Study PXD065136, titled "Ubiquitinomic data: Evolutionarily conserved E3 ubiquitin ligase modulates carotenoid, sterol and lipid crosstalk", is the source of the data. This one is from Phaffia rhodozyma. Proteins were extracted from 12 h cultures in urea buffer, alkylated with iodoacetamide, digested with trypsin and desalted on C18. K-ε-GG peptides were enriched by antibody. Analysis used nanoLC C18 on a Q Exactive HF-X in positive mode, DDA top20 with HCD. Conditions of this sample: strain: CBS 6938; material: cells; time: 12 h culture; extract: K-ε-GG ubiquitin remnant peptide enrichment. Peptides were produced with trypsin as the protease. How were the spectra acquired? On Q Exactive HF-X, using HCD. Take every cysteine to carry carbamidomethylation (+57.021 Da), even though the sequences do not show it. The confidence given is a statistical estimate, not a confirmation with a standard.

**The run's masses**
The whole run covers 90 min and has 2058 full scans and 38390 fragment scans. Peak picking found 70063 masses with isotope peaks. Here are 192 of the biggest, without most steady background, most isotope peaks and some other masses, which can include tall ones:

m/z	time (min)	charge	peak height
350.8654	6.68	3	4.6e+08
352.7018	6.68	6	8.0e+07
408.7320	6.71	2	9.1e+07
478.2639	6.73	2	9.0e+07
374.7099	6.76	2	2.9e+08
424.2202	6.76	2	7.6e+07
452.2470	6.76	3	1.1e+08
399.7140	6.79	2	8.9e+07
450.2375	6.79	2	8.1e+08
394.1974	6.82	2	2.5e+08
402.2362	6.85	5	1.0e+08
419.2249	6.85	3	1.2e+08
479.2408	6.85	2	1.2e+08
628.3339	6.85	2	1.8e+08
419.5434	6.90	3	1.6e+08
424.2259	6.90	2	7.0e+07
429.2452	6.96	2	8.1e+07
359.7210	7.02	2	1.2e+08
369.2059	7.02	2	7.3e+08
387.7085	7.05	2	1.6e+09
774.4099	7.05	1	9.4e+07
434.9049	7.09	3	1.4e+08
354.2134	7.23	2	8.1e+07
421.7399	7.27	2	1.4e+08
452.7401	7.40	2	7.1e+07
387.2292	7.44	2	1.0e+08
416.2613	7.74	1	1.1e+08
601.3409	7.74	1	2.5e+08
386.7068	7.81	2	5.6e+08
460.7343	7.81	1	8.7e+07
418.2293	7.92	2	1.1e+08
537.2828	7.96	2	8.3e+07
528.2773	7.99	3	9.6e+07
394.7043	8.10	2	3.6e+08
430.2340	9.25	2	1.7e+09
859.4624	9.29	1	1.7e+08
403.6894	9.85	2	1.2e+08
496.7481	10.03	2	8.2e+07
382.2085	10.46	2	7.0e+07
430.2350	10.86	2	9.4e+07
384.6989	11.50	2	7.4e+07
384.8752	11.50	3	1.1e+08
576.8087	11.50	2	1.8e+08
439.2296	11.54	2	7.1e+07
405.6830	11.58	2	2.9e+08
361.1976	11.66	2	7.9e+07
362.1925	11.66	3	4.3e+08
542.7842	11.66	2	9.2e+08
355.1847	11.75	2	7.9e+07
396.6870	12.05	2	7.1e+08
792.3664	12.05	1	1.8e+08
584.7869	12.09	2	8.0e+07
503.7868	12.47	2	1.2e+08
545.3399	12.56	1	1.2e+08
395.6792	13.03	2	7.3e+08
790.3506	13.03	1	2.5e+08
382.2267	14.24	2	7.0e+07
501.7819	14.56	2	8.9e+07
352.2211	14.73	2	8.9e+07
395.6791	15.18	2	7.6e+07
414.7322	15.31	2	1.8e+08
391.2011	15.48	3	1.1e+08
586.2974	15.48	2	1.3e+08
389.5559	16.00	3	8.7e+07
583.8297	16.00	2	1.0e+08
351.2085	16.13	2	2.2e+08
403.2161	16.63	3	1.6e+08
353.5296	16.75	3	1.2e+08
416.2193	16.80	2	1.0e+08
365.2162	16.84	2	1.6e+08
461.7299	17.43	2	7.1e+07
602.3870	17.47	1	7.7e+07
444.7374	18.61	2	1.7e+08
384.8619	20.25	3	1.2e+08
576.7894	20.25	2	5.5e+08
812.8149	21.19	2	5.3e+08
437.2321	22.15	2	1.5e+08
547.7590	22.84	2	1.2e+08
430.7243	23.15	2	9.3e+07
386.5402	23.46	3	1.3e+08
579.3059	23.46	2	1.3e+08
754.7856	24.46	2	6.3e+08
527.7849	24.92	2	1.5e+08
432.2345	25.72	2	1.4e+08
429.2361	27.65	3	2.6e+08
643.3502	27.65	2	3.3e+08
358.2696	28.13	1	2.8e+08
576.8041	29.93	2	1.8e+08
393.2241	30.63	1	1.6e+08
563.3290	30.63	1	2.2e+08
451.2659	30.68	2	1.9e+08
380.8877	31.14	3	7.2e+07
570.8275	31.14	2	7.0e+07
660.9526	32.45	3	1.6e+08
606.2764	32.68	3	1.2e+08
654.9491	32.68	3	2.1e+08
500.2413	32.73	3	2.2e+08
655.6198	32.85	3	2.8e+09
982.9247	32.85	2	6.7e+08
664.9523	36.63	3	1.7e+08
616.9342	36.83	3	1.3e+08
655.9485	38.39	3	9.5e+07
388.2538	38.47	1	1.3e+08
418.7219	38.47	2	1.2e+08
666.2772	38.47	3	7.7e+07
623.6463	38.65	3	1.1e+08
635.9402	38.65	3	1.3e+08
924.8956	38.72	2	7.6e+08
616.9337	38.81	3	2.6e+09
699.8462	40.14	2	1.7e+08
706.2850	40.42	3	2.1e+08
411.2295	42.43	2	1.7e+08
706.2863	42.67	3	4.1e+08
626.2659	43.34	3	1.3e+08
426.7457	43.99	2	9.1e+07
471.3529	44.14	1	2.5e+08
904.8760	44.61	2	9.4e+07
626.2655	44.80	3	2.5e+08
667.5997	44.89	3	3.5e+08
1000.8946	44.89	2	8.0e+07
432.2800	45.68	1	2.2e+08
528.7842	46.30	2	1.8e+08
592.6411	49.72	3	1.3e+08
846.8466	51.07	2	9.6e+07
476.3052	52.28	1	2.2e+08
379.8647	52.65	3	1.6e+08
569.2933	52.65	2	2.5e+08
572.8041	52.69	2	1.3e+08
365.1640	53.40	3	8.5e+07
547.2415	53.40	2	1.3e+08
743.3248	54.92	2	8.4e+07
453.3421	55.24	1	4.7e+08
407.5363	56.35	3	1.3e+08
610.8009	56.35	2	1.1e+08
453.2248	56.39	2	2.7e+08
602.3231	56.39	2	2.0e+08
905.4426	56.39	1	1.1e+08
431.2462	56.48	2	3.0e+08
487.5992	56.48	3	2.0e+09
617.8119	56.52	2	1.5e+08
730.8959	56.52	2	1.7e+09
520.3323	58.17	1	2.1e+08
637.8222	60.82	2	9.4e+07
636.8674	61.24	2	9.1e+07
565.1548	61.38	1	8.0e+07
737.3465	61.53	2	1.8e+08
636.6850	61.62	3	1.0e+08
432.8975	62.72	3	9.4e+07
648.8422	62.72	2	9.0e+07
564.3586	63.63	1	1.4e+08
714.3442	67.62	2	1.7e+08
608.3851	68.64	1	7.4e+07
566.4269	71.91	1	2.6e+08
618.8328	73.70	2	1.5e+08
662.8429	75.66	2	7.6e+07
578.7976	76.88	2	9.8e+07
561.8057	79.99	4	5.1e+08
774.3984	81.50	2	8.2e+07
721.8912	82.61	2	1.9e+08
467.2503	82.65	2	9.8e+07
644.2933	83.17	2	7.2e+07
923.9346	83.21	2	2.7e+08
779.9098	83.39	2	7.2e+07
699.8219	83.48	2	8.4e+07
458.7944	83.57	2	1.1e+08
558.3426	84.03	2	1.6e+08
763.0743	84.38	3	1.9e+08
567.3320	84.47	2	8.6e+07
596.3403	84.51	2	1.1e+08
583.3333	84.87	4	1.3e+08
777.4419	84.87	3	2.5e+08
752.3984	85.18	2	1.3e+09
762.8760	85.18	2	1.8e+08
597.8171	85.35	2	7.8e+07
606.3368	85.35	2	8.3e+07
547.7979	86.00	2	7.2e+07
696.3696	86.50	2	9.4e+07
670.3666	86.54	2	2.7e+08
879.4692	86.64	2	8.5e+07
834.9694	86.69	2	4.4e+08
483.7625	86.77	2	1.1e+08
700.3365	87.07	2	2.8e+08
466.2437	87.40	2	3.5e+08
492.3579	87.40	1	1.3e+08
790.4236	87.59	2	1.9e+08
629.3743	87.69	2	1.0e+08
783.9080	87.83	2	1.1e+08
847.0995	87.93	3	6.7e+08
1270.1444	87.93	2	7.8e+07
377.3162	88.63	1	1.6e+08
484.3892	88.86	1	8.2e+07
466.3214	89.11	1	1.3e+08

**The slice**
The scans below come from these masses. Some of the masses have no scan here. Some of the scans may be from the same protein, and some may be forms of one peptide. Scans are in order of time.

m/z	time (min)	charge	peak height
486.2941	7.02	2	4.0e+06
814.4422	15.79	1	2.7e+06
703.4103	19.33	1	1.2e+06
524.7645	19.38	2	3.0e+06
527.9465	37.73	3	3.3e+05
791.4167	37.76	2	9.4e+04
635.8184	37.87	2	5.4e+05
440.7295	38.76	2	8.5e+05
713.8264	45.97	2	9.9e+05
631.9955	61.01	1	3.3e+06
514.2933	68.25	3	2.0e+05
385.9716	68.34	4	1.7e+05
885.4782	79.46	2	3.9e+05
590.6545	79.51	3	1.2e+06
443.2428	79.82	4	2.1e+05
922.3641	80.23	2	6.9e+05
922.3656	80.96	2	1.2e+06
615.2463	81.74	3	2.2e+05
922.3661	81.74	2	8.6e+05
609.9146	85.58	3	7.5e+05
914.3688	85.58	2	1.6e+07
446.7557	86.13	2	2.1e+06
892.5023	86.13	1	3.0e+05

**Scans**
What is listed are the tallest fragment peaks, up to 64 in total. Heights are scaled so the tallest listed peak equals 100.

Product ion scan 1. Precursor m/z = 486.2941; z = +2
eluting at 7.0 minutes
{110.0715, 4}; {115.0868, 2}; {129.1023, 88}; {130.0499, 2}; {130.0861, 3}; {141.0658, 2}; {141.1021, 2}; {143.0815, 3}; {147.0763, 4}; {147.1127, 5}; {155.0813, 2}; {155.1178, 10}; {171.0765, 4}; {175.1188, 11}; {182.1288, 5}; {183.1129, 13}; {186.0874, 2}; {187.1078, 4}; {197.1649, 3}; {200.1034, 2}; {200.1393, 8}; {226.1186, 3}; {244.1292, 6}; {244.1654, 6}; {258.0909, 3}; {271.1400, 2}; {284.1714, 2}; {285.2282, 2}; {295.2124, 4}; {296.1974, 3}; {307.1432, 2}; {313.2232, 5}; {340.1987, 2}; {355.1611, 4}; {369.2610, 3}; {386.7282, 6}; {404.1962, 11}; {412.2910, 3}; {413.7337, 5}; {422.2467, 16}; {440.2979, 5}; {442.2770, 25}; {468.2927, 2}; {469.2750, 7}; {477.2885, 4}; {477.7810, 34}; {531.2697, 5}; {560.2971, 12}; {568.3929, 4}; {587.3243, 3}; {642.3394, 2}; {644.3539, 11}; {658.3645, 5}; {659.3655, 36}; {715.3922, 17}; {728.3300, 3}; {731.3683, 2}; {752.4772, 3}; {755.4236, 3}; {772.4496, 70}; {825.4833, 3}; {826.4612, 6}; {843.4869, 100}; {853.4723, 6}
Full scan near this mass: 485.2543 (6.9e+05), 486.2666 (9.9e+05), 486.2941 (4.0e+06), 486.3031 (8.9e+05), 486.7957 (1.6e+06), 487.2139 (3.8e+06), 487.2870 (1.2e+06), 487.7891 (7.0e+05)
Proposed sequence: KAIVRPCK
How sure: 99%
From: 60 kDa chaperonin (A0A0F7SNM6, Phaffia rhodozyma)
Marked peaks:
- y1-H2O, 129.10
- y1-NH3, 130.09
- y1, 147.11
- b2-H2O, 182.13
- b2-NH3, 183.11
- b2, 200.14
- int(PC), 258.09
- a3, 285.23
- b3-H2O, 295.21
- b3-NH3, 296.20
- y2, 307.14
- b3, 313.22
- int(IVR), 369.26
- y6 2+, 386.73
- y3, 404.20
- b4, 412.29
- y7-NH3 2+, 413.73
- y7 2+, 422.25
- int(AIVR), 440.30
- p-H2O 2+, 477.29
- p-NH3 2+, 477.78
- y4, 560.30
- b5, 568.39
- y5-NH3, 642.34
- y5, 659.37
- y6-NH3, 755.42
- y6, 772.45
- b7, 825.48
- y7-NH3, 826.46
- y7, 843.49

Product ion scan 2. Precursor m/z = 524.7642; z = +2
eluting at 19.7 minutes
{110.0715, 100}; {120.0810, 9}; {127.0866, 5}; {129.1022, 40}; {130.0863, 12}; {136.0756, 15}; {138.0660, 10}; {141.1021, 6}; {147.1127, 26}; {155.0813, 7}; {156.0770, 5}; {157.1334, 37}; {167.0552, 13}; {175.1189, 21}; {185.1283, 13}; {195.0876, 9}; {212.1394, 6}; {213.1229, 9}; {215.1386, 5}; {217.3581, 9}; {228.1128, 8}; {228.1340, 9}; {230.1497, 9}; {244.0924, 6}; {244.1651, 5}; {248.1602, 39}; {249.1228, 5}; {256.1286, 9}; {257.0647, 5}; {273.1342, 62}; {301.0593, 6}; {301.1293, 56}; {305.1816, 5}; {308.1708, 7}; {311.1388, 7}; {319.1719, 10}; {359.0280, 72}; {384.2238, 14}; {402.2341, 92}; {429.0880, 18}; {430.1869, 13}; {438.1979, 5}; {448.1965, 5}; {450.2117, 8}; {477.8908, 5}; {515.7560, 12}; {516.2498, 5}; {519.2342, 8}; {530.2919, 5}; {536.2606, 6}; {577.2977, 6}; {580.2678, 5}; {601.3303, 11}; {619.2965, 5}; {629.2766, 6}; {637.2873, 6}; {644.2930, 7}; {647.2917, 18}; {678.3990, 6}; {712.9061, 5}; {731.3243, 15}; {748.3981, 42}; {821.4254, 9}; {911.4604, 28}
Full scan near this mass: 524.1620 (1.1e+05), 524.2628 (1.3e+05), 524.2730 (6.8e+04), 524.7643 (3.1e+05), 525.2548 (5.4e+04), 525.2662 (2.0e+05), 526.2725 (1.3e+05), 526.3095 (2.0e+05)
Proposed sequence: HYFAQPGTK
How sure: 99%
From: WD40-repeat-containing subunit of the 18S rRNA processing complex (A0A0F7SH59, Phaffia rhodozyma)
Marked peaks:
- Imm-H, 110.07
- Imm-F, 120.08
- int(PG-CO), 127.09
- y1-H2O, 129.10
- y1-NH3, 130.09
- Imm-Y, 136.08
- y1, 147.11
- int(PG), 155.08
- y2-H2O, 230.15
- y2, 248.16
- int(PGT), 256.13
- a2, 273.13
- b2, 301.13
- y3, 305.18
- int(YF), 311.14
- y4-H2O, 384.22
- y4, 402.23
- b3-H2O, 430.19
- b3, 448.20
- p-H2O 2+, 515.76
- p-NH3 2+, 516.25
- b4, 519.23
- y5, 530.29
- y6, 601.33
- a5, 619.30
- b5-H2O, 629.28
- b5, 647.29
- y7, 748.40
- y8, 911.46

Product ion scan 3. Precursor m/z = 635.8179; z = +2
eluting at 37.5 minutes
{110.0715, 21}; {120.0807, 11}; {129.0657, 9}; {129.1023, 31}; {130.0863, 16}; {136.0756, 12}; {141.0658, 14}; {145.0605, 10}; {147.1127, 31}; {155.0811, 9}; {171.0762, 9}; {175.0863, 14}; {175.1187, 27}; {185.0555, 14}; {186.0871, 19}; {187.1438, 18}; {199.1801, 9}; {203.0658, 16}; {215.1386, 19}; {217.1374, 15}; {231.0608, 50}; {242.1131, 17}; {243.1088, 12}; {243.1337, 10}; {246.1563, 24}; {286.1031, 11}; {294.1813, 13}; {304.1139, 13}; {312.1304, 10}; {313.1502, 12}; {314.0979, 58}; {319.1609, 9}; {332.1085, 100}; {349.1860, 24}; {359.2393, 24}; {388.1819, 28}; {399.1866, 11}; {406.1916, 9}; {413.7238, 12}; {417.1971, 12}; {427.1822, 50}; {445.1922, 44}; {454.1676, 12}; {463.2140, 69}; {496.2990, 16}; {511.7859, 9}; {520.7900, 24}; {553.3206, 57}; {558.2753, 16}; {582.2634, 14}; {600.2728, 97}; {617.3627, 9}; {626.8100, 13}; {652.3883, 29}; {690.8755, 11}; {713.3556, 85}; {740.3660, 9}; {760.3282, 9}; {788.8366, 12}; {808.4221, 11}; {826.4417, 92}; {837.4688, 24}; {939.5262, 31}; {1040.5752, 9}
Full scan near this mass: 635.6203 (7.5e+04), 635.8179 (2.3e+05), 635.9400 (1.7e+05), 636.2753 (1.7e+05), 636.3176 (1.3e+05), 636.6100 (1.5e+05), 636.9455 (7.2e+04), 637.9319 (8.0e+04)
Proposed sequence: DDTLLLHGSGDK
How sure: 99%
From: 60 kDa chaperonin (A0A0F7SNM6, Phaffia rhodozyma)
Marked peaks:
- Imm-H, 110.07
- y1-H2O, 129.10
- y1-NH3, 130.09
- int(GS), 145.06
- y1, 147.11
- int(TL-CO), 187.14
- a2, 203.07
- int(TL), 215.14
- b2, 231.06
- a3, 304.11
- b3-H2O, 314.10
- y3, 319.16
- b3, 332.11
- y4-H2O, 388.18
- y4, 406.19
- y8 2+, 413.72
- a4, 417.20
- b4-H2O, 427.18
- b4, 445.19
- y5, 463.21
- y10-H2O 2+, 511.79
- y10 2+, 520.79
- b5, 558.28
- y6-H2O, 582.26
- y6, 600.27
- p-H2O 2+, 626.81
- y7, 713.36
- b7, 808.42
- y8, 826.44
- y9, 939.53
- y10, 1040.58

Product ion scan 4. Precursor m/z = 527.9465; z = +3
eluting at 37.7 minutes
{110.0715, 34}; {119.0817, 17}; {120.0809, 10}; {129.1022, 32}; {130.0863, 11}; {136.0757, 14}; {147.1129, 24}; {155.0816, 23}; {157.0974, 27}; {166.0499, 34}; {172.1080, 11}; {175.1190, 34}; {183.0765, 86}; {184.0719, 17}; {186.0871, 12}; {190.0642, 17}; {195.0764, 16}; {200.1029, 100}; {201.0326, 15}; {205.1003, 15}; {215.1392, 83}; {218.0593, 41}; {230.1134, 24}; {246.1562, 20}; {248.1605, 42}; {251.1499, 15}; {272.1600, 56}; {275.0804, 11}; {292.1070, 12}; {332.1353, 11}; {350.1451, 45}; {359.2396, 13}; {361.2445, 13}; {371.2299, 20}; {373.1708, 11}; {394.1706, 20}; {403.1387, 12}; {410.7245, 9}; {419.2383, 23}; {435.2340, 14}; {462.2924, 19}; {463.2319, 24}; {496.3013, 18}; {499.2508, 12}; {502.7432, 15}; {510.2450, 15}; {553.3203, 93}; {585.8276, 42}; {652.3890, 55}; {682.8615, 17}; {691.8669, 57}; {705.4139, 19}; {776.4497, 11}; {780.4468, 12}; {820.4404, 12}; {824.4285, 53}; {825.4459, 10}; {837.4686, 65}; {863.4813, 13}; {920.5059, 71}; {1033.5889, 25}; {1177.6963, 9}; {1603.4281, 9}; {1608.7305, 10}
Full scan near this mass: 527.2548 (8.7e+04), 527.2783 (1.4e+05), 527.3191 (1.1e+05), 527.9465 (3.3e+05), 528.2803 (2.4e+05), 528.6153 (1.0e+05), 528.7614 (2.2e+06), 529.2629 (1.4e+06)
Proposed sequence: AQPDHLGSAGSVTITK
How sure: 99%
From: 60 kDa chaperonin (A0A0F7SNM6, Phaffia rhodozyma)
Marked peaks:
- Imm-H, 110.07
- y1-H2O, 129.10
- y1-NH3, 130.09
- y1, 147.11
- a2, 172.11
- b2-NH3, 183.08
- b2, 200.10
- y2, 248.16
- int(PDH), 350.15
- y3, 361.24
- b4-H2O, 394.17
- y4, 462.29
- int(PDHL), 463.23
- y12 2+, 585.83
- y14-H2O 2+, 682.86
- y14 2+, 691.87
- y7, 705.41
- y8, 776.45
- y9, 863.48
- y10, 920.51
- y11, 1033.59

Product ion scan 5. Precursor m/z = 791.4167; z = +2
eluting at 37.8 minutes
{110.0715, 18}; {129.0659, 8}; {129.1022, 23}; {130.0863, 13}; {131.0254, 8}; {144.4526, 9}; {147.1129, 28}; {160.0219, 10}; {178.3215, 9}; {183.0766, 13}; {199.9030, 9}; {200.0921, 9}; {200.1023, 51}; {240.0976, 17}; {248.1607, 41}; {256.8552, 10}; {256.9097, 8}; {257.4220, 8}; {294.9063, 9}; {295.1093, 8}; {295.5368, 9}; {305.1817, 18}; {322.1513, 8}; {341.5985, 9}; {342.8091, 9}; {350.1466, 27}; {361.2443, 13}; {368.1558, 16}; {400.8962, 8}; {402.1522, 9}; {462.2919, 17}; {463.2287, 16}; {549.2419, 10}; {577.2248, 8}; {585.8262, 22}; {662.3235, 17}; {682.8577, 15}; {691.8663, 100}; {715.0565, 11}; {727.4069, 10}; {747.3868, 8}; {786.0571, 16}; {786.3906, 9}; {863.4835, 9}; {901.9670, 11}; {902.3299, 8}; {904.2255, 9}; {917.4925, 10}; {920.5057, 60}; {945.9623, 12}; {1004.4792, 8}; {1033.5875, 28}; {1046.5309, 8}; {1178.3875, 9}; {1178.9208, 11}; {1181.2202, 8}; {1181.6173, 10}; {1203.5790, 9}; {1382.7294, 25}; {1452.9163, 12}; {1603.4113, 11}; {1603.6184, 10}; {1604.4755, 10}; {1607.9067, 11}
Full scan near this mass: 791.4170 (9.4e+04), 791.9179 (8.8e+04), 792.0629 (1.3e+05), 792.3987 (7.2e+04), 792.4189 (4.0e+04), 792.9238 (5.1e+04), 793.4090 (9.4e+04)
The same neutral mass as scan 4, in a different charge state and at about the same time. The peaks in common include that scan's y2, y3, y4, y9, y10, y11, y12 2+ and y14 2+.
Proposed sequence: AQPDHLGSAGSVTITK
How sure: 99%
From: 60 kDa chaperonin (A0A0F7SNM6, Phaffia rhodozyma)
Marked peaks:
- Imm-H, 110.07
- int(AG), 129.07
- y1-H2O, 129.10
- y1-NH3, 130.09
- y1, 147.11
- b2-NH3, 183.08
- b2, 200.10
- y2, 248.16
- int(PDH), 350.15
- y3, 361.24
- y4, 462.29
- int(PDHL), 463.23
- b5, 549.24
- y12 2+, 585.83
- b6, 662.32
- y14-H2O 2+, 682.86
- y14 2+, 691.87
- y15-NH3 2+, 747.39
- y9, 863.48
- y10, 920.51
- y11, 1033.59
- b13-H2O, 1203.58
- y14, 1382.73

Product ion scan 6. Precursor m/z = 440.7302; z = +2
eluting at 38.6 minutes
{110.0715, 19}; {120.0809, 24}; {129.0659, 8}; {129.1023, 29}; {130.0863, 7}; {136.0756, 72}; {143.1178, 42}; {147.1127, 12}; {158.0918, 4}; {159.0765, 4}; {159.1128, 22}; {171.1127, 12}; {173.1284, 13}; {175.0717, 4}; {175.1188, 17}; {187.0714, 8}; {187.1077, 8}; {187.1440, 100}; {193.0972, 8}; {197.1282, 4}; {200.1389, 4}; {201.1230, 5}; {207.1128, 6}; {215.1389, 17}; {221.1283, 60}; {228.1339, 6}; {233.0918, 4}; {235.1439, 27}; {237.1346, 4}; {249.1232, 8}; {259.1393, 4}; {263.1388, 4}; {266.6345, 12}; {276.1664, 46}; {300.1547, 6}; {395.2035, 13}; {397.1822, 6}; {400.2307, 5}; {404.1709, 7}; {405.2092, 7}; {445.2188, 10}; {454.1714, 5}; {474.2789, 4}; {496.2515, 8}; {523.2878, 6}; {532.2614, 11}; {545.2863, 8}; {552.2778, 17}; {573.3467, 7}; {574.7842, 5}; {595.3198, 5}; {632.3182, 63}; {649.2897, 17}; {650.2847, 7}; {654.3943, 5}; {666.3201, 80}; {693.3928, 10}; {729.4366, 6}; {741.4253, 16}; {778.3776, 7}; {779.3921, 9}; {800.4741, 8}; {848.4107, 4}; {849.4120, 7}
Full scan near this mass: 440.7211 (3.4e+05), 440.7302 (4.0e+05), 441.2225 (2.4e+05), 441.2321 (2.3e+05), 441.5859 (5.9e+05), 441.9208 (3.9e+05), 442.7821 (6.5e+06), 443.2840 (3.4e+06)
Proposed sequence: TLNFETR
How sure: 99%
From: WD40-repeat-containing subunit of the 18S rRNA processing complex (A0A0F7SH59, Phaffia rhodozyma)
Marked peaks:
- Imm-F, 120.08
- y1-NH3, 158.09
- y1, 175.12
- a2, 187.14
- b2-H2O, 197.13
- b2, 215.14
- y2-NH3, 259.14
- y2, 276.17
- y3, 405.21
- y4, 552.28
- y5-NH3, 649.29
- y5, 666.32

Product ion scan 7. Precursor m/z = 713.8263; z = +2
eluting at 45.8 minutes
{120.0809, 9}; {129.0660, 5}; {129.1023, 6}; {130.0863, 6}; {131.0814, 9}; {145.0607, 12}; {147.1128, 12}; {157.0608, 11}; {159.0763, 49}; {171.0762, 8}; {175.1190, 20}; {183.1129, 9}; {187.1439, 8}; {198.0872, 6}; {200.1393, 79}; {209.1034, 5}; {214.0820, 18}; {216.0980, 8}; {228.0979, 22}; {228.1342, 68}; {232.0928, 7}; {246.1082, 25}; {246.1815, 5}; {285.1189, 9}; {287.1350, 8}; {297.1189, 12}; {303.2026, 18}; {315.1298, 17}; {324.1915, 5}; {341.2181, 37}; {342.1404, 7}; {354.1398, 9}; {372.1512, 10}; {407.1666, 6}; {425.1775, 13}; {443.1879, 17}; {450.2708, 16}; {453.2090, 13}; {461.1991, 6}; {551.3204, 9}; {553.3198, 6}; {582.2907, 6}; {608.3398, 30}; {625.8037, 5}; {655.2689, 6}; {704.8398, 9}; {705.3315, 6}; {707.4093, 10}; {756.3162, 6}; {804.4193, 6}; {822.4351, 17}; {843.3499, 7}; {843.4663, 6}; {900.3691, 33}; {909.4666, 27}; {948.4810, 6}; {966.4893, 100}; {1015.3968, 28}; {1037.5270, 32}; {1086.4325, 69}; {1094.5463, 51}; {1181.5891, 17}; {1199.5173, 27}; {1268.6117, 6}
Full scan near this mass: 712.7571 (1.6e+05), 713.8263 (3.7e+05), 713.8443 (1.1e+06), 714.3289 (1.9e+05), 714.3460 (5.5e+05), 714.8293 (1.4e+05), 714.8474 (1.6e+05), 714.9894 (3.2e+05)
Proposed sequence: NLIADGSTSDYDR
How sure: 99%
From: 60 kDa chaperonin (A0A0F7SNM6, Phaffia rhodozyma)
Marked peaks:
- y1, 175.12
- a2, 200.14
- int(GST-H2O), 228.10
- b2, 228.13
- int(GST), 246.11
- b3-NH3, 324.19
- b3, 341.22
- y3, 453.21
- y5, 655.27
- y6, 756.32
- y7, 843.35
- y8, 900.37
- y9, 1015.40
- y10, 1086.43
- y11, 1199.52

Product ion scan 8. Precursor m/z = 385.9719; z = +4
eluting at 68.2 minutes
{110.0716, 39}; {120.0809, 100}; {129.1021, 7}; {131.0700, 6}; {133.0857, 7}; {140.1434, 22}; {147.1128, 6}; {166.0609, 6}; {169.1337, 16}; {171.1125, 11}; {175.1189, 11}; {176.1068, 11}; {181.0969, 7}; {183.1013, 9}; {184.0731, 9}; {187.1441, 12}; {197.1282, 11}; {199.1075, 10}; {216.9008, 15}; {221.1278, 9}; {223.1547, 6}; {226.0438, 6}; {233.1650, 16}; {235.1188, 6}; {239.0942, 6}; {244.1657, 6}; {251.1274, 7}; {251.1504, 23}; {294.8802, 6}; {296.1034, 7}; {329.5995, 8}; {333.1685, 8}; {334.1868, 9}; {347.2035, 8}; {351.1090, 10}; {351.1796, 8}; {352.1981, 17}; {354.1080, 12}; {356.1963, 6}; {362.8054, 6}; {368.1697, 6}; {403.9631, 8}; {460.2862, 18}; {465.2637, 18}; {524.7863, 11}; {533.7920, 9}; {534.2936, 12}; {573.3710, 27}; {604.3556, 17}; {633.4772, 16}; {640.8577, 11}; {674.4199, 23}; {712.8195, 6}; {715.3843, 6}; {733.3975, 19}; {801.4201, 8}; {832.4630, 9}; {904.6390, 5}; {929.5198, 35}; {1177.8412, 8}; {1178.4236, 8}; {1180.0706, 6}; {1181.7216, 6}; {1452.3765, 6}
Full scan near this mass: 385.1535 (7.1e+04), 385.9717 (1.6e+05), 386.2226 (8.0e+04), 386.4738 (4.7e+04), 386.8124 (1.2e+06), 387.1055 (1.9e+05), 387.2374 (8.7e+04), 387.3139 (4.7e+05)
Proposed sequence: LFTLHPVEGFRPK
How sure: 99%
From: WD40-repeat-containing subunit of the 18S rRNA processing complex (A0A0F7SH59, Phaffia rhodozyma)
Marked peaks:
- Imm-H, 110.07
- Imm-F, 120.08
- y1-H2O, 129.10
- y1, 147.11
- a2, 233.17
- y2, 244.17
- int(HPV), 334.19
- int(TLH), 352.20
- y9 3+, 356.20
- y8 2+, 465.26
- y9-H2O 2+, 524.79
- y9 2+, 533.79
- y9 2+ iso1, 534.29
- y5, 604.36
- y11 2+, 640.86
- y6-H2O, 715.38
- y6, 733.40
- y7, 832.46
- y8, 929.52

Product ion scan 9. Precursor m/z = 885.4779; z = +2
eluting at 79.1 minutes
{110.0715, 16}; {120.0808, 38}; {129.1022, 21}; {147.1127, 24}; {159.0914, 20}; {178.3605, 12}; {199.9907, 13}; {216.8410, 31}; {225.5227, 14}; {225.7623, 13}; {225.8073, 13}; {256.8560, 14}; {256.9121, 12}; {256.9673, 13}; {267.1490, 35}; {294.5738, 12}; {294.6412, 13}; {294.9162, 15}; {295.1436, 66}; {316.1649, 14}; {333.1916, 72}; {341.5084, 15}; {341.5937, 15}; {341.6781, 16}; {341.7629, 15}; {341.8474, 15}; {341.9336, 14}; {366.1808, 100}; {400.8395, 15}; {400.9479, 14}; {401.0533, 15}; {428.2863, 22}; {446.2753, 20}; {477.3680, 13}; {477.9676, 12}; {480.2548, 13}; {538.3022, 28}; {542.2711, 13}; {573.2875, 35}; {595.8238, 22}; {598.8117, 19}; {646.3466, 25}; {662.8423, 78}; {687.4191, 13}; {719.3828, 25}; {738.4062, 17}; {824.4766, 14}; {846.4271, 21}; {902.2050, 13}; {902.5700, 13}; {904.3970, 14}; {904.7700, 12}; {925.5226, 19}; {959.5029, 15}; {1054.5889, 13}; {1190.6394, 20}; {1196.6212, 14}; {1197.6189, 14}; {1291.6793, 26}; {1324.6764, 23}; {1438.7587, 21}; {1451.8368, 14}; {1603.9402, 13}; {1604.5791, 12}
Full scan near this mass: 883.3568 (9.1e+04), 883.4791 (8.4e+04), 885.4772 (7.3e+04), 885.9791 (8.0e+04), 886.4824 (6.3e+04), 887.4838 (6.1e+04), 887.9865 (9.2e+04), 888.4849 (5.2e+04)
Proposed sequence: FFAITHQTHLQIWK
How sure: 99%
From: WD40-repeat-containing subunit of the 18S rRNA processing complex (A0A0F7SH59, Phaffia rhodozyma)
Marked peaks:
- Imm-H, 110.07
- Imm-F, 120.08
- y1-H2O, 129.10
- y1, 147.11
- Imm-W, 159.09
- a2, 267.15
- b2, 295.14
- y2-NH3, 316.16
- y2, 333.19
- b3, 366.18
- y3, 446.28
- int(ITHQ), 480.25
- b9 2+, 542.27
- y9 2+, 595.82
- b10 2+, 598.81
- y10 2+, 646.35
- b11 2+, 662.84
- y5, 687.42
- b12 2+, 719.38
- y12 2+, 738.41
- y6, 824.48
- y7, 925.52
- y9, 1190.64
- b10, 1196.62
- b10 iso1, 1197.62
- y10, 1291.68
- b11, 1324.68

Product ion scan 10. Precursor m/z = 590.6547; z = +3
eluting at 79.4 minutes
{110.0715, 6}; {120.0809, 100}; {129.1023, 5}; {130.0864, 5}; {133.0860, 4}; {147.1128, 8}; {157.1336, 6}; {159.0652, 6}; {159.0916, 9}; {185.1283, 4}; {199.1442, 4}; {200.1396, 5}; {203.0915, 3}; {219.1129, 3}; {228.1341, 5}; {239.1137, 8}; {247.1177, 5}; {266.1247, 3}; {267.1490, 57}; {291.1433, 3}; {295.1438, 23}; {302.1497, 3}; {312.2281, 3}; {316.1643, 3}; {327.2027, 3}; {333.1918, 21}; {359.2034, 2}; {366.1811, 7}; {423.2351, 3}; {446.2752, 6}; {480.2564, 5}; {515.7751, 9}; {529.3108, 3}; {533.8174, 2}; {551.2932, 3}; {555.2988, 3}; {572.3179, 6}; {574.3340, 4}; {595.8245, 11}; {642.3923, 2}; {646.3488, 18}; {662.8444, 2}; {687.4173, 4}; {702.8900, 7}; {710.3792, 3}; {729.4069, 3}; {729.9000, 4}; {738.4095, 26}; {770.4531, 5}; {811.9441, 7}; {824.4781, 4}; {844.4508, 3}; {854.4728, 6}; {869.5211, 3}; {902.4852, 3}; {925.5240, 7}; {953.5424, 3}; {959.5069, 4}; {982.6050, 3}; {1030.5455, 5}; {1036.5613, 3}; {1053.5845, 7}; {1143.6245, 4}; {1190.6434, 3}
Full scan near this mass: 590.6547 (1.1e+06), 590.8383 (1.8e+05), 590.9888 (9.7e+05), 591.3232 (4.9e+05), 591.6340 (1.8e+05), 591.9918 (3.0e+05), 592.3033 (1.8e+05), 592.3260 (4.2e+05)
The same neutral mass as scan 9, in a different charge state and at about the same time. The peaks in common include that scan's y3, y5, y6, y7, y9, y9 2+, y10 2+ and y12 2+.
Proposed sequence: FFAITHQTHLQIWK
How sure: 99%
From: WD40-repeat-containing subunit of the 18S rRNA processing complex (A0A0F7SH59, Phaffia rhodozyma)
Marked peaks:
- Imm-H, 110.07
- Imm-F, 120.08
- y1-H2O, 129.10
- y1-NH3, 130.09
- y1, 147.11
- int(AI-CO), 157.13
- Imm-W, 159.09
- int(AI), 185.13
- int(FA), 219.11
- int(TH), 239.11
- int(HQ), 266.12
- a2, 267.15
- b2, 295.14
- y2-NH3, 316.16
- y2, 333.19
- b3, 366.18
- int(AITH), 423.24
- y3, 446.28
- int(ITHQ), 480.26
- y4, 574.33
- y9 2+, 595.82
- y10 2+, 646.35
- b11 2+, 662.84
- y5, 687.42
- y11 2+, 702.89
- b12-H2O 2+, 710.38
- y12-H2O 2+, 729.41
- y12-NH3 2+, 729.90
- y12 2+, 738.41
- y13 2+, 811.94
- y6, 824.48
- y7, 925.52
- y8-NH3, 1036.56
- y8, 1053.58
- y9, 1190.64
Further peaks fit a co-eluting peptide: VVLVQLAVPSR, 2+, precursor 590.87. Ions: b2 199.14, b3 312.23, y3 359.20, y5 529.31, y6 642.39, y7 770.45, y8 869.52, y9 982.61

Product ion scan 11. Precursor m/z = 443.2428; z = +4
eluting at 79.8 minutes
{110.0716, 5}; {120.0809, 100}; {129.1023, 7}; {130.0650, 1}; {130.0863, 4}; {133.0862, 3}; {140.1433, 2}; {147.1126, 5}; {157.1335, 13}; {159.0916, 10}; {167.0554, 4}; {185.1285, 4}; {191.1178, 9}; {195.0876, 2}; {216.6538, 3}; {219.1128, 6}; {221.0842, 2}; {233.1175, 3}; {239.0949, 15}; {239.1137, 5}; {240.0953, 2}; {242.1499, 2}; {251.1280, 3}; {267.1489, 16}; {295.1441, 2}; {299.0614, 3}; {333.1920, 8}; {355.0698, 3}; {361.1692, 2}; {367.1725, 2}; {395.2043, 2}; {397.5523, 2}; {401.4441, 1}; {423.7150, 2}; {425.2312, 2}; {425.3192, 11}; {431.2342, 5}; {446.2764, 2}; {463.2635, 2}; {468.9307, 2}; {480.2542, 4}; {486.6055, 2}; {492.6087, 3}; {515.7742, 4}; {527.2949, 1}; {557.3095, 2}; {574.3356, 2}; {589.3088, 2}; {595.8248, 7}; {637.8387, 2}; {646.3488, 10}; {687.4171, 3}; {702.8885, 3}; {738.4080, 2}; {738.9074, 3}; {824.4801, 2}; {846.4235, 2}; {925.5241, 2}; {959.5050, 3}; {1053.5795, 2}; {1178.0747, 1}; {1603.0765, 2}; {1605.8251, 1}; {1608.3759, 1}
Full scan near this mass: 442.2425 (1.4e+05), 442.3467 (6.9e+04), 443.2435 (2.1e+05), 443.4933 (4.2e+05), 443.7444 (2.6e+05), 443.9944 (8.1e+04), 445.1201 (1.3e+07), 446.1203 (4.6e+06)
Same neutral mass as scan 10, at another charge and at about the same time. Shared peaks include that scan's y5, y6, y7, y8, y9 2+, y10 2+, y11 2+ and y12 2+.
Proposed sequence: FFAITHQTHLQIWK
How sure: 99%
From: WD40-repeat-containing subunit of the 18S rRNA processing complex (A0A0F7SH59, Phaffia rhodozyma)
Marked peaks:
- Imm-H, 110.07
- Imm-F, 120.08
- y1-H2O, 129.10
- y1-NH3, 130.09
- y1, 147.11
- int(AI-CO), 157.13
- Imm-W, 159.09
- int(AI), 185.13
- int(FA-CO), 191.12
- int(FA), 219.11
- int(TH), 239.11
- int(LQ), 242.15
- a2, 267.15
- b2, 295.14
- y2, 333.19
- int(THQ), 367.17
- y9 3+, 397.55
- y10 3+, 431.23
- y3, 446.28
- y7 2+, 463.26
- y11 3+, 468.93
- int(ITHQ), 480.25
- y12 3+, 492.61
- y8 2+, 527.29
- y4-NH3, 557.31
- y4, 574.34
- y9 2+, 595.82
- y10-NH3 2+, 637.84
- y10 2+, 646.35
- y5, 687.42
- y11 2+, 702.89
- y12 2+, 738.41
- y12 2+ iso1, 738.91
- y6, 824.48
- y7, 925.52
- y8, 1053.58
- b13-H2O, 1605.83

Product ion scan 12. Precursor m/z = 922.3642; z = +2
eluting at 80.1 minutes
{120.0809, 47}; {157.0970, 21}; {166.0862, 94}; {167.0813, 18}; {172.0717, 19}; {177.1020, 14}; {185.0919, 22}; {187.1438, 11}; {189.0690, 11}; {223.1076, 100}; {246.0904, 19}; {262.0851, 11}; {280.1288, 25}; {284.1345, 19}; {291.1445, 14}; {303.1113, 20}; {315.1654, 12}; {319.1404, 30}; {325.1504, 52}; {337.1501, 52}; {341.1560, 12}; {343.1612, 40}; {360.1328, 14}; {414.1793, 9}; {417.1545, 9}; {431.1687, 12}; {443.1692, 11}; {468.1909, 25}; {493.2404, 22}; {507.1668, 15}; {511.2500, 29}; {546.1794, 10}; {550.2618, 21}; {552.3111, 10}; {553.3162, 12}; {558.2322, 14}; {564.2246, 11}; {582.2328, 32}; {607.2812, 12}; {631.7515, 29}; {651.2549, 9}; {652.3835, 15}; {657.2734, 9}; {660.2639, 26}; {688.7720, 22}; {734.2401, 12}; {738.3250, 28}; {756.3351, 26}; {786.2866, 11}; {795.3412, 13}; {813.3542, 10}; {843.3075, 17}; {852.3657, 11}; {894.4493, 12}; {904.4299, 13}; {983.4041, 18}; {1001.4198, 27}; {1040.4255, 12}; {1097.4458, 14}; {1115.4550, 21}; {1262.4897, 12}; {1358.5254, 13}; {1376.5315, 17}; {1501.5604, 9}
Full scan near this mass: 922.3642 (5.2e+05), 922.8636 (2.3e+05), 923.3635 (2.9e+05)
Proposed sequence: TGPSPAGGMGGMGGM(+15.99)GGMGGGF
How sure: 99%
From: 60 kDa chaperonin (A0A0F7SNM6, Phaffia rhodozyma)
Marked peaks:
- Imm-F, 120.08
- int(PS-CO), 157.10
- y1, 166.09
- int(PS-H2O), 167.08
- int(GGG), 172.07
- int(PS), 185.09
- int(GM), 189.07
- y2, 223.11
- int(GGM), 246.09
- int(GGM(+15.99)), 262.09
- y3, 280.13
- int(GGMG), 303.11
- a4, 315.17
- y4-H2O, 319.14
- b4-H2O, 325.15
- y4, 337.15
- b4, 343.16
- int(PAGGM), 414.18
- y5, 468.19
- b6-H2O, 493.24
- b6, 511.25
- b7-H2O, 550.26
- y7, 582.23
- b8-H2O, 607.28
- b9-H2O, 738.33
- b9, 756.34
- y9, 786.29
- b10-H2O, 795.34
- b10, 813.35
- y10, 843.31
- b11-H2O, 852.37
- b12-H2O, 983.40
- b12, 1001.42
- b13-H2O, 1040.43
- b14-H2O, 1097.45
- b14, 1115.46
- b15, 1262.49
- b17-H2O, 1358.53
- b17, 1376.53
- y18, 1501.56

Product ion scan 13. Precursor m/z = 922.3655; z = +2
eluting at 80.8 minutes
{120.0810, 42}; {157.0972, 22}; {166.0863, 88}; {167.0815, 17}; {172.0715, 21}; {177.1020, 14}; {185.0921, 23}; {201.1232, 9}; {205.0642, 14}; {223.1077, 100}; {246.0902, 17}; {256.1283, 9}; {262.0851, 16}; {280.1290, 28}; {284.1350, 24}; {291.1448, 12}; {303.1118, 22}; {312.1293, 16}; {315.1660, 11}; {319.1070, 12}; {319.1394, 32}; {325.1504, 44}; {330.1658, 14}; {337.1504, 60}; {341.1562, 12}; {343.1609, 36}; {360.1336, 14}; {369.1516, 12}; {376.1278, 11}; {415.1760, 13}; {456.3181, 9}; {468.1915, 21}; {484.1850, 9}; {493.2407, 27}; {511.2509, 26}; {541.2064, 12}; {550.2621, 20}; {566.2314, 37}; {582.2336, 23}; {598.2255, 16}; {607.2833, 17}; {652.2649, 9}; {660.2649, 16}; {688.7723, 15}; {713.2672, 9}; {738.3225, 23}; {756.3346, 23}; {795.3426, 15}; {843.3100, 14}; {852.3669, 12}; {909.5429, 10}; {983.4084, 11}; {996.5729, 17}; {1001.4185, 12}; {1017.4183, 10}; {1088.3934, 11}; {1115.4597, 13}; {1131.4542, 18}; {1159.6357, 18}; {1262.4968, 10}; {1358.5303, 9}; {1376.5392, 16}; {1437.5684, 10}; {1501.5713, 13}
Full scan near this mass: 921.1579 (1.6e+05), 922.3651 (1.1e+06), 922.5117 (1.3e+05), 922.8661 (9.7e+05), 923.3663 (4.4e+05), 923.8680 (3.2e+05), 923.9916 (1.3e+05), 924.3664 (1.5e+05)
Same precursor as scan 12. Shared peaks include scan 12's y1, y2, y3, y4, y5, y7, y10 and y18.
Proposed sequence: TGPSPAGGMGGMGGM(+15.99)GGMGGGF
How sure: 90%
Runners-up: TGPSPAGGMGGM(+15.99)GGMGGMGGGF - 5%
The fragments leave the site open.
From: 60 kDa chaperonin (A0A0F7SNM6, Phaffia rhodozyma)
Marked peaks, taking the likeliest candidate:
- Imm-F, 120.08
- int(PS-CO), 157.10
- y1, 166.09
- int(PS-H2O), 167.08
- int(GGG), 172.07
- int(PS), 185.09
- int(GM(+15.99)), 205.06
- y2, 223.11
- int(GGM), 246.09
- b3, 256.13
- int(GGM(+15.99)), 262.09
- y3, 280.13
- int(GGMG), 303.11
- a4, 315.17
- int(GGM(+15.99)G), 319.11
- y4-H2O, 319.14
- b4-H2O, 325.15
- y4, 337.15
- b4, 343.16
- y5, 468.19
- b6-H2O, 493.24
- b6, 511.25
- b7-H2O, 550.26
- y7, 582.23
- b8-H2O, 607.28
- b9-H2O, 738.32
- b9, 756.33
- b10-H2O, 795.34
- y10, 843.31
- b11-H2O, 852.37
- b12-H2O, 983.41
- b12, 1001.42
- y13, 1088.39
- b14, 1115.46
- b15, 1262.50
- b17-H2O, 1358.53
- b17, 1376.54
- y18-CH4SO, 1437.57
- y18, 1501.57

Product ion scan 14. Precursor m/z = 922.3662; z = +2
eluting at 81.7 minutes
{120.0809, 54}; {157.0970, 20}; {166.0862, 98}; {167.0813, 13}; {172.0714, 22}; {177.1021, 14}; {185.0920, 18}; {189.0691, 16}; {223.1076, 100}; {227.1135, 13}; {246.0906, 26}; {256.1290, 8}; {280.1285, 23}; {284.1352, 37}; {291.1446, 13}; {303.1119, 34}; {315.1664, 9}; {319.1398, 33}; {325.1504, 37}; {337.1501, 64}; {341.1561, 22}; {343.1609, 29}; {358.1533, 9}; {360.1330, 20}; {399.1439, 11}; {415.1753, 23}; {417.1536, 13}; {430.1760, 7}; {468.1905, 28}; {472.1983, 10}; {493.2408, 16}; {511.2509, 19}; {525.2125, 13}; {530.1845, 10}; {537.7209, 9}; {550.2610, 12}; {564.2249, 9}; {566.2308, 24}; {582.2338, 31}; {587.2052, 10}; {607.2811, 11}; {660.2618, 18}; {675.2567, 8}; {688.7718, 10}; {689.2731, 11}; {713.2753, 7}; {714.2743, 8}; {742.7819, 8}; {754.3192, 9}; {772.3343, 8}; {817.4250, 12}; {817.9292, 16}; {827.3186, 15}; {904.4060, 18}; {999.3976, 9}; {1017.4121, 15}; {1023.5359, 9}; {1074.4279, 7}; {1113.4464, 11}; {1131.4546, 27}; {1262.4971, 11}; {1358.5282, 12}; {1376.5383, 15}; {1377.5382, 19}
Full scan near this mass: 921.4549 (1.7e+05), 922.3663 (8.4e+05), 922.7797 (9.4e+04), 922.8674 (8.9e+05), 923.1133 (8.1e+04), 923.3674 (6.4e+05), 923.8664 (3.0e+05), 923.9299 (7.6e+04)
The same precursor as scan 13. A modification may sit on another residue here, which would move the fragments between the two sites. The peaks in common include that scan's b15, b17, y1, y2, y3, y4, y5 and y7.
Proposed sequence: TGPSPAGGM(+15.99)GGMGGMGGMGGGF
How sure: 98%
From: 60 kDa chaperonin (A0A0F7SNM6, Phaffia rhodozyma)
Marked peaks:
- Imm-F, 120.08
- int(PS-CO), 157.10
- y1, 166.09
- int(PS-H2O), 167.08
- int(GGG), 172.07
- int(PS), 185.09
- int(GM), 189.07
- y2, 223.11
- int(GGM), 246.09
- b3, 256.13
- y3, 280.13
- int(GGMG), 303.11
- a4, 315.17
- y4-H2O, 319.14
- b4-H2O, 325.15
- y4, 337.15
- b4, 343.16
- int(PAGGM(+15.99)), 430.18
- y5, 468.19
- b6-H2O, 493.24
- b6, 511.25
- y6, 525.21
- b7-H2O, 550.26
- y7, 582.23
- b8-H2O, 607.28
- y8, 713.28
- b9-H2O, 754.32
- b9, 772.33
- y10, 827.32
- b12-H2O, 999.40
- b12, 1017.41
- b13, 1074.43
- b14-H2O, 1113.45
- b14, 1131.45
- b15, 1262.50
- b17-H2O, 1358.53
- b17, 1376.54
- b17 iso1, 1377.54

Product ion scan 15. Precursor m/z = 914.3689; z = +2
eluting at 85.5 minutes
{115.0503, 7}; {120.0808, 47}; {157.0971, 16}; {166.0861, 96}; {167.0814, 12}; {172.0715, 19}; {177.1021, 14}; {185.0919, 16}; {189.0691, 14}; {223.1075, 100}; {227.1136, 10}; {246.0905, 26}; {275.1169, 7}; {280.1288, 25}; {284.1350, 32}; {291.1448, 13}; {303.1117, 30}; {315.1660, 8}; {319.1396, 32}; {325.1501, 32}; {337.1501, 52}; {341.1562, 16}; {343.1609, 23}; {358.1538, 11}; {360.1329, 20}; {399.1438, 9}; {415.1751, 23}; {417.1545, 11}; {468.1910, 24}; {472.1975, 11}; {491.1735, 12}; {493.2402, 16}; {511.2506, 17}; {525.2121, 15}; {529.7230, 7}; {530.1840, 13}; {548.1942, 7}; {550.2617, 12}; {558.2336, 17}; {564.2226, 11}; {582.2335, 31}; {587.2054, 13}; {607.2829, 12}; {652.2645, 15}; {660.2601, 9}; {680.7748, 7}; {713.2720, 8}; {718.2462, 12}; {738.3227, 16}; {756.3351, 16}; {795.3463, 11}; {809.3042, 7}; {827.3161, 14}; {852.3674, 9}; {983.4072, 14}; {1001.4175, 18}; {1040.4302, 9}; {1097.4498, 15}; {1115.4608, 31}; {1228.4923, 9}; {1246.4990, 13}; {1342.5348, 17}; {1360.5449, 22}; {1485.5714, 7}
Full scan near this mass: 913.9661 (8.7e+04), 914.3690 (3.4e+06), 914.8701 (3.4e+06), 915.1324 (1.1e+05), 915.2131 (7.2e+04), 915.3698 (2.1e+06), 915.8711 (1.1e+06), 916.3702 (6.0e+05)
Compared with scan 12, this peptide measures about 15.99 Da lighter. Shared peaks include that scan's b12, b14, y1, y2, y3, y4, y5 and y7. Moved by the same mass: scan 12's b15 to 1246.50, b17 to 1360.54, y10 to 827.32, y18 to 1485.57.
Proposed sequence: TGPSPAGGMGGMGGMGGMGGGF
How sure: 99%
From: 60 kDa chaperonin (A0A0F7SNM6, Phaffia rhodozyma)
Marked peaks:
- int(GG), 115.05
- Imm-F, 120.08
- int(PS-CO), 157.10
- y1, 166.09
- int(PS-H2O), 167.08
- int(GGG), 172.07
- int(PS), 185.09
- int(GM), 189.07
- y2, 223.11
- int(GGM), 246.09
- y3, 280.13
- int(GGMG), 303.11
- a4, 315.17
- y4-H2O, 319.14
- b4-H2O, 325.15
- y4, 337.15
- b4, 343.16
- y5, 468.19
- b6-H2O, 493.24
- b6, 511.25
- y6, 525.21
- b7-H2O, 550.26
- y7, 582.23
- b8-H2O, 607.28
- y8, 713.27
- b9-H2O, 738.32
- b9, 756.34
- b10-H2O, 795.35
- y10, 827.32
- b11-H2O, 852.37
- b12-H2O, 983.41
- b12, 1001.42
- b13-H2O, 1040.43
- b14-H2O, 1097.45
- b14, 1115.46
- b15-H2O, 1228.49
- b15, 1246.50
- b17-H2O, 1342.53
- b17, 1360.54
- y18, 1485.57

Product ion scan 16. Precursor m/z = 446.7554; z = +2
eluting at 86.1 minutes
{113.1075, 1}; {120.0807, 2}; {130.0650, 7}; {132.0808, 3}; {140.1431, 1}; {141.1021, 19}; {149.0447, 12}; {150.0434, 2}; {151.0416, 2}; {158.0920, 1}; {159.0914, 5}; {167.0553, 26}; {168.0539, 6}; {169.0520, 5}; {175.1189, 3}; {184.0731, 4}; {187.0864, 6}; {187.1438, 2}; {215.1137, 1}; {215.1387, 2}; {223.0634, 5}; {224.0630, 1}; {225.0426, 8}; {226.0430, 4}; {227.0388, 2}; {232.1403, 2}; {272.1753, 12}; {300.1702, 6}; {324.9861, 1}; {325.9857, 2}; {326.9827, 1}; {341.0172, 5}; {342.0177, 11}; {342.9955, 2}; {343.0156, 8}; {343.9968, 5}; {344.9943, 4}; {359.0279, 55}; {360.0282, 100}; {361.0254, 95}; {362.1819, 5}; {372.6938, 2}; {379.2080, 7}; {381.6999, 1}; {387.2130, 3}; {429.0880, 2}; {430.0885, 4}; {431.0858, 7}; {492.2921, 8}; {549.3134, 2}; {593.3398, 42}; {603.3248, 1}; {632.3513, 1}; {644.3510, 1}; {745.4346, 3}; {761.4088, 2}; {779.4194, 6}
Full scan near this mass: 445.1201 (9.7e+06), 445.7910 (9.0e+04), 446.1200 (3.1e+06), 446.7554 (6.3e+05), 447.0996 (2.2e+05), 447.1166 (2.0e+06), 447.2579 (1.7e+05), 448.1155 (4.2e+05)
Proposed sequence: LWTIFGR
How sure: 99%
From: WD40-repeat-containing subunit of the 18S rRNA processing complex (A0A0F7SH59, Phaffia rhodozyma)
Marked peaks:
- Imm-F, 120.08
- y1-NH3, 158.09
- Imm-W, 159.09
- y1, 175.12
- y2-NH3, 215.11
- y2, 232.14
- a2, 272.18
- b2, 300.17
- y3-NH3, 362.18
- y3, 379.21
- y6-NH3 2+, 381.70
- y4, 492.29
- y5, 593.34
- y6-H2O, 761.41
- y6, 779.42

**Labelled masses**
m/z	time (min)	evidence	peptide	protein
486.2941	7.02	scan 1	KAIVRPCK	60 kDa chaperonin (A0A0F7SNM6)
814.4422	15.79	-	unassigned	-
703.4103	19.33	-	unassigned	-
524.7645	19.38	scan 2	HYFAQPGTK	WD40-repeat-containing subunit of the 18S rRNA processing complex (A0A0F7SH59)
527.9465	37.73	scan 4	AQPDHLGSAGSVTITK	60 kDa chaperonin (A0A0F7SNM6)
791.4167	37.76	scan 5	AQPDHLGSAGSVTITK	60 kDa chaperonin (A0A0F7SNM6)
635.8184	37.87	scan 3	DDTLLLHGSGDK	60 kDa chaperonin (A0A0F7SNM6)
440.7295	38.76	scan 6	TLNFETR	WD40-repeat-containing subunit of the 18S rRNA processing complex (A0A0F7SH59)
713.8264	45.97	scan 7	NLIADGSTSDYDR	60 kDa chaperonin (A0A0F7SNM6)
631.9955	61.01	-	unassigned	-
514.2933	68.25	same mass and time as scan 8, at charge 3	LFTLHPVEGFRPK	WD40-repeat-containing subunit of the 18S rRNA processing complex (A0A0F7SH59)
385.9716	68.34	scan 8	LFTLHPVEGFRPK	WD40-repeat-containing subunit of the 18S rRNA processing complex (A0A0F7SH59)
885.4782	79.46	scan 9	FFAITHQTHLQIWK	WD40-repeat-containing subunit of the 18S rRNA processing complex (A0A0F7SH59)
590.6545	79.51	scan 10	FFAITHQTHLQIWK	WD40-repeat-containing subunit of the 18S rRNA processing complex (A0A0F7SH59)
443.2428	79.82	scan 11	FFAITHQTHLQIWK	WD40-repeat-containing subunit of the 18S rRNA processing complex (A0A0F7SH59)
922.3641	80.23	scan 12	TGPSPAGGMGGMGGM(+15.99)GGMGGGF	60 kDa chaperonin (A0A0F7SNM6)
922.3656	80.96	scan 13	TGPSPAGGMGGMGGM(+15.99)GGMGGGF (site uncertain)	60 kDa chaperonin (A0A0F7SNM6)
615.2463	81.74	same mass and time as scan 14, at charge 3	TGPSPAGGM(+15.99)GGMGGMGGMGGGF	60 kDa chaperonin (A0A0F7SNM6)
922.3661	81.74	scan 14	TGPSPAGGM(+15.99)GGMGGMGGMGGGF	60 kDa chaperonin (A0A0F7SNM6)
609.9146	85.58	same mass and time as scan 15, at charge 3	TGPSPAGGMGGMGGMGGMGGGF	60 kDa chaperonin (A0A0F7SNM6)
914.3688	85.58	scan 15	TGPSPAGGMGGMGGMGGMGGGF	60 kDa chaperonin (A0A0F7SNM6)
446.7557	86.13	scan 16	LWTIFGR	WD40-repeat-containing subunit of the 18S rRNA processing complex (A0A0F7SH59)
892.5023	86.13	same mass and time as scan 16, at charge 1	LWTIFGR	WD40-repeat-containing subunit of the 18S rRNA processing complex (A0A0F7SH59)

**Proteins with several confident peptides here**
- Scans 1, 3, 4, 5, 7, 12, 13, 14 and 15: 5 peptides of 60 kDa chaperonin (A0A0F7SNM6, Phaffia rhodozyma). These scans cover residues 335-362, 374-386, 469-476 and 556-577 of its 577 residues.
- Scans 2, 6, 8, 9, 10, 11 and 16: 5 peptides of WD40-repeat-containing subunit of the 18S rRNA processing complex (A0A0F7SH59, Phaffia rhodozyma). These scans cover residues 49-55, 110-123, 171-183, 265-273 and 510-516 of its 884 residues.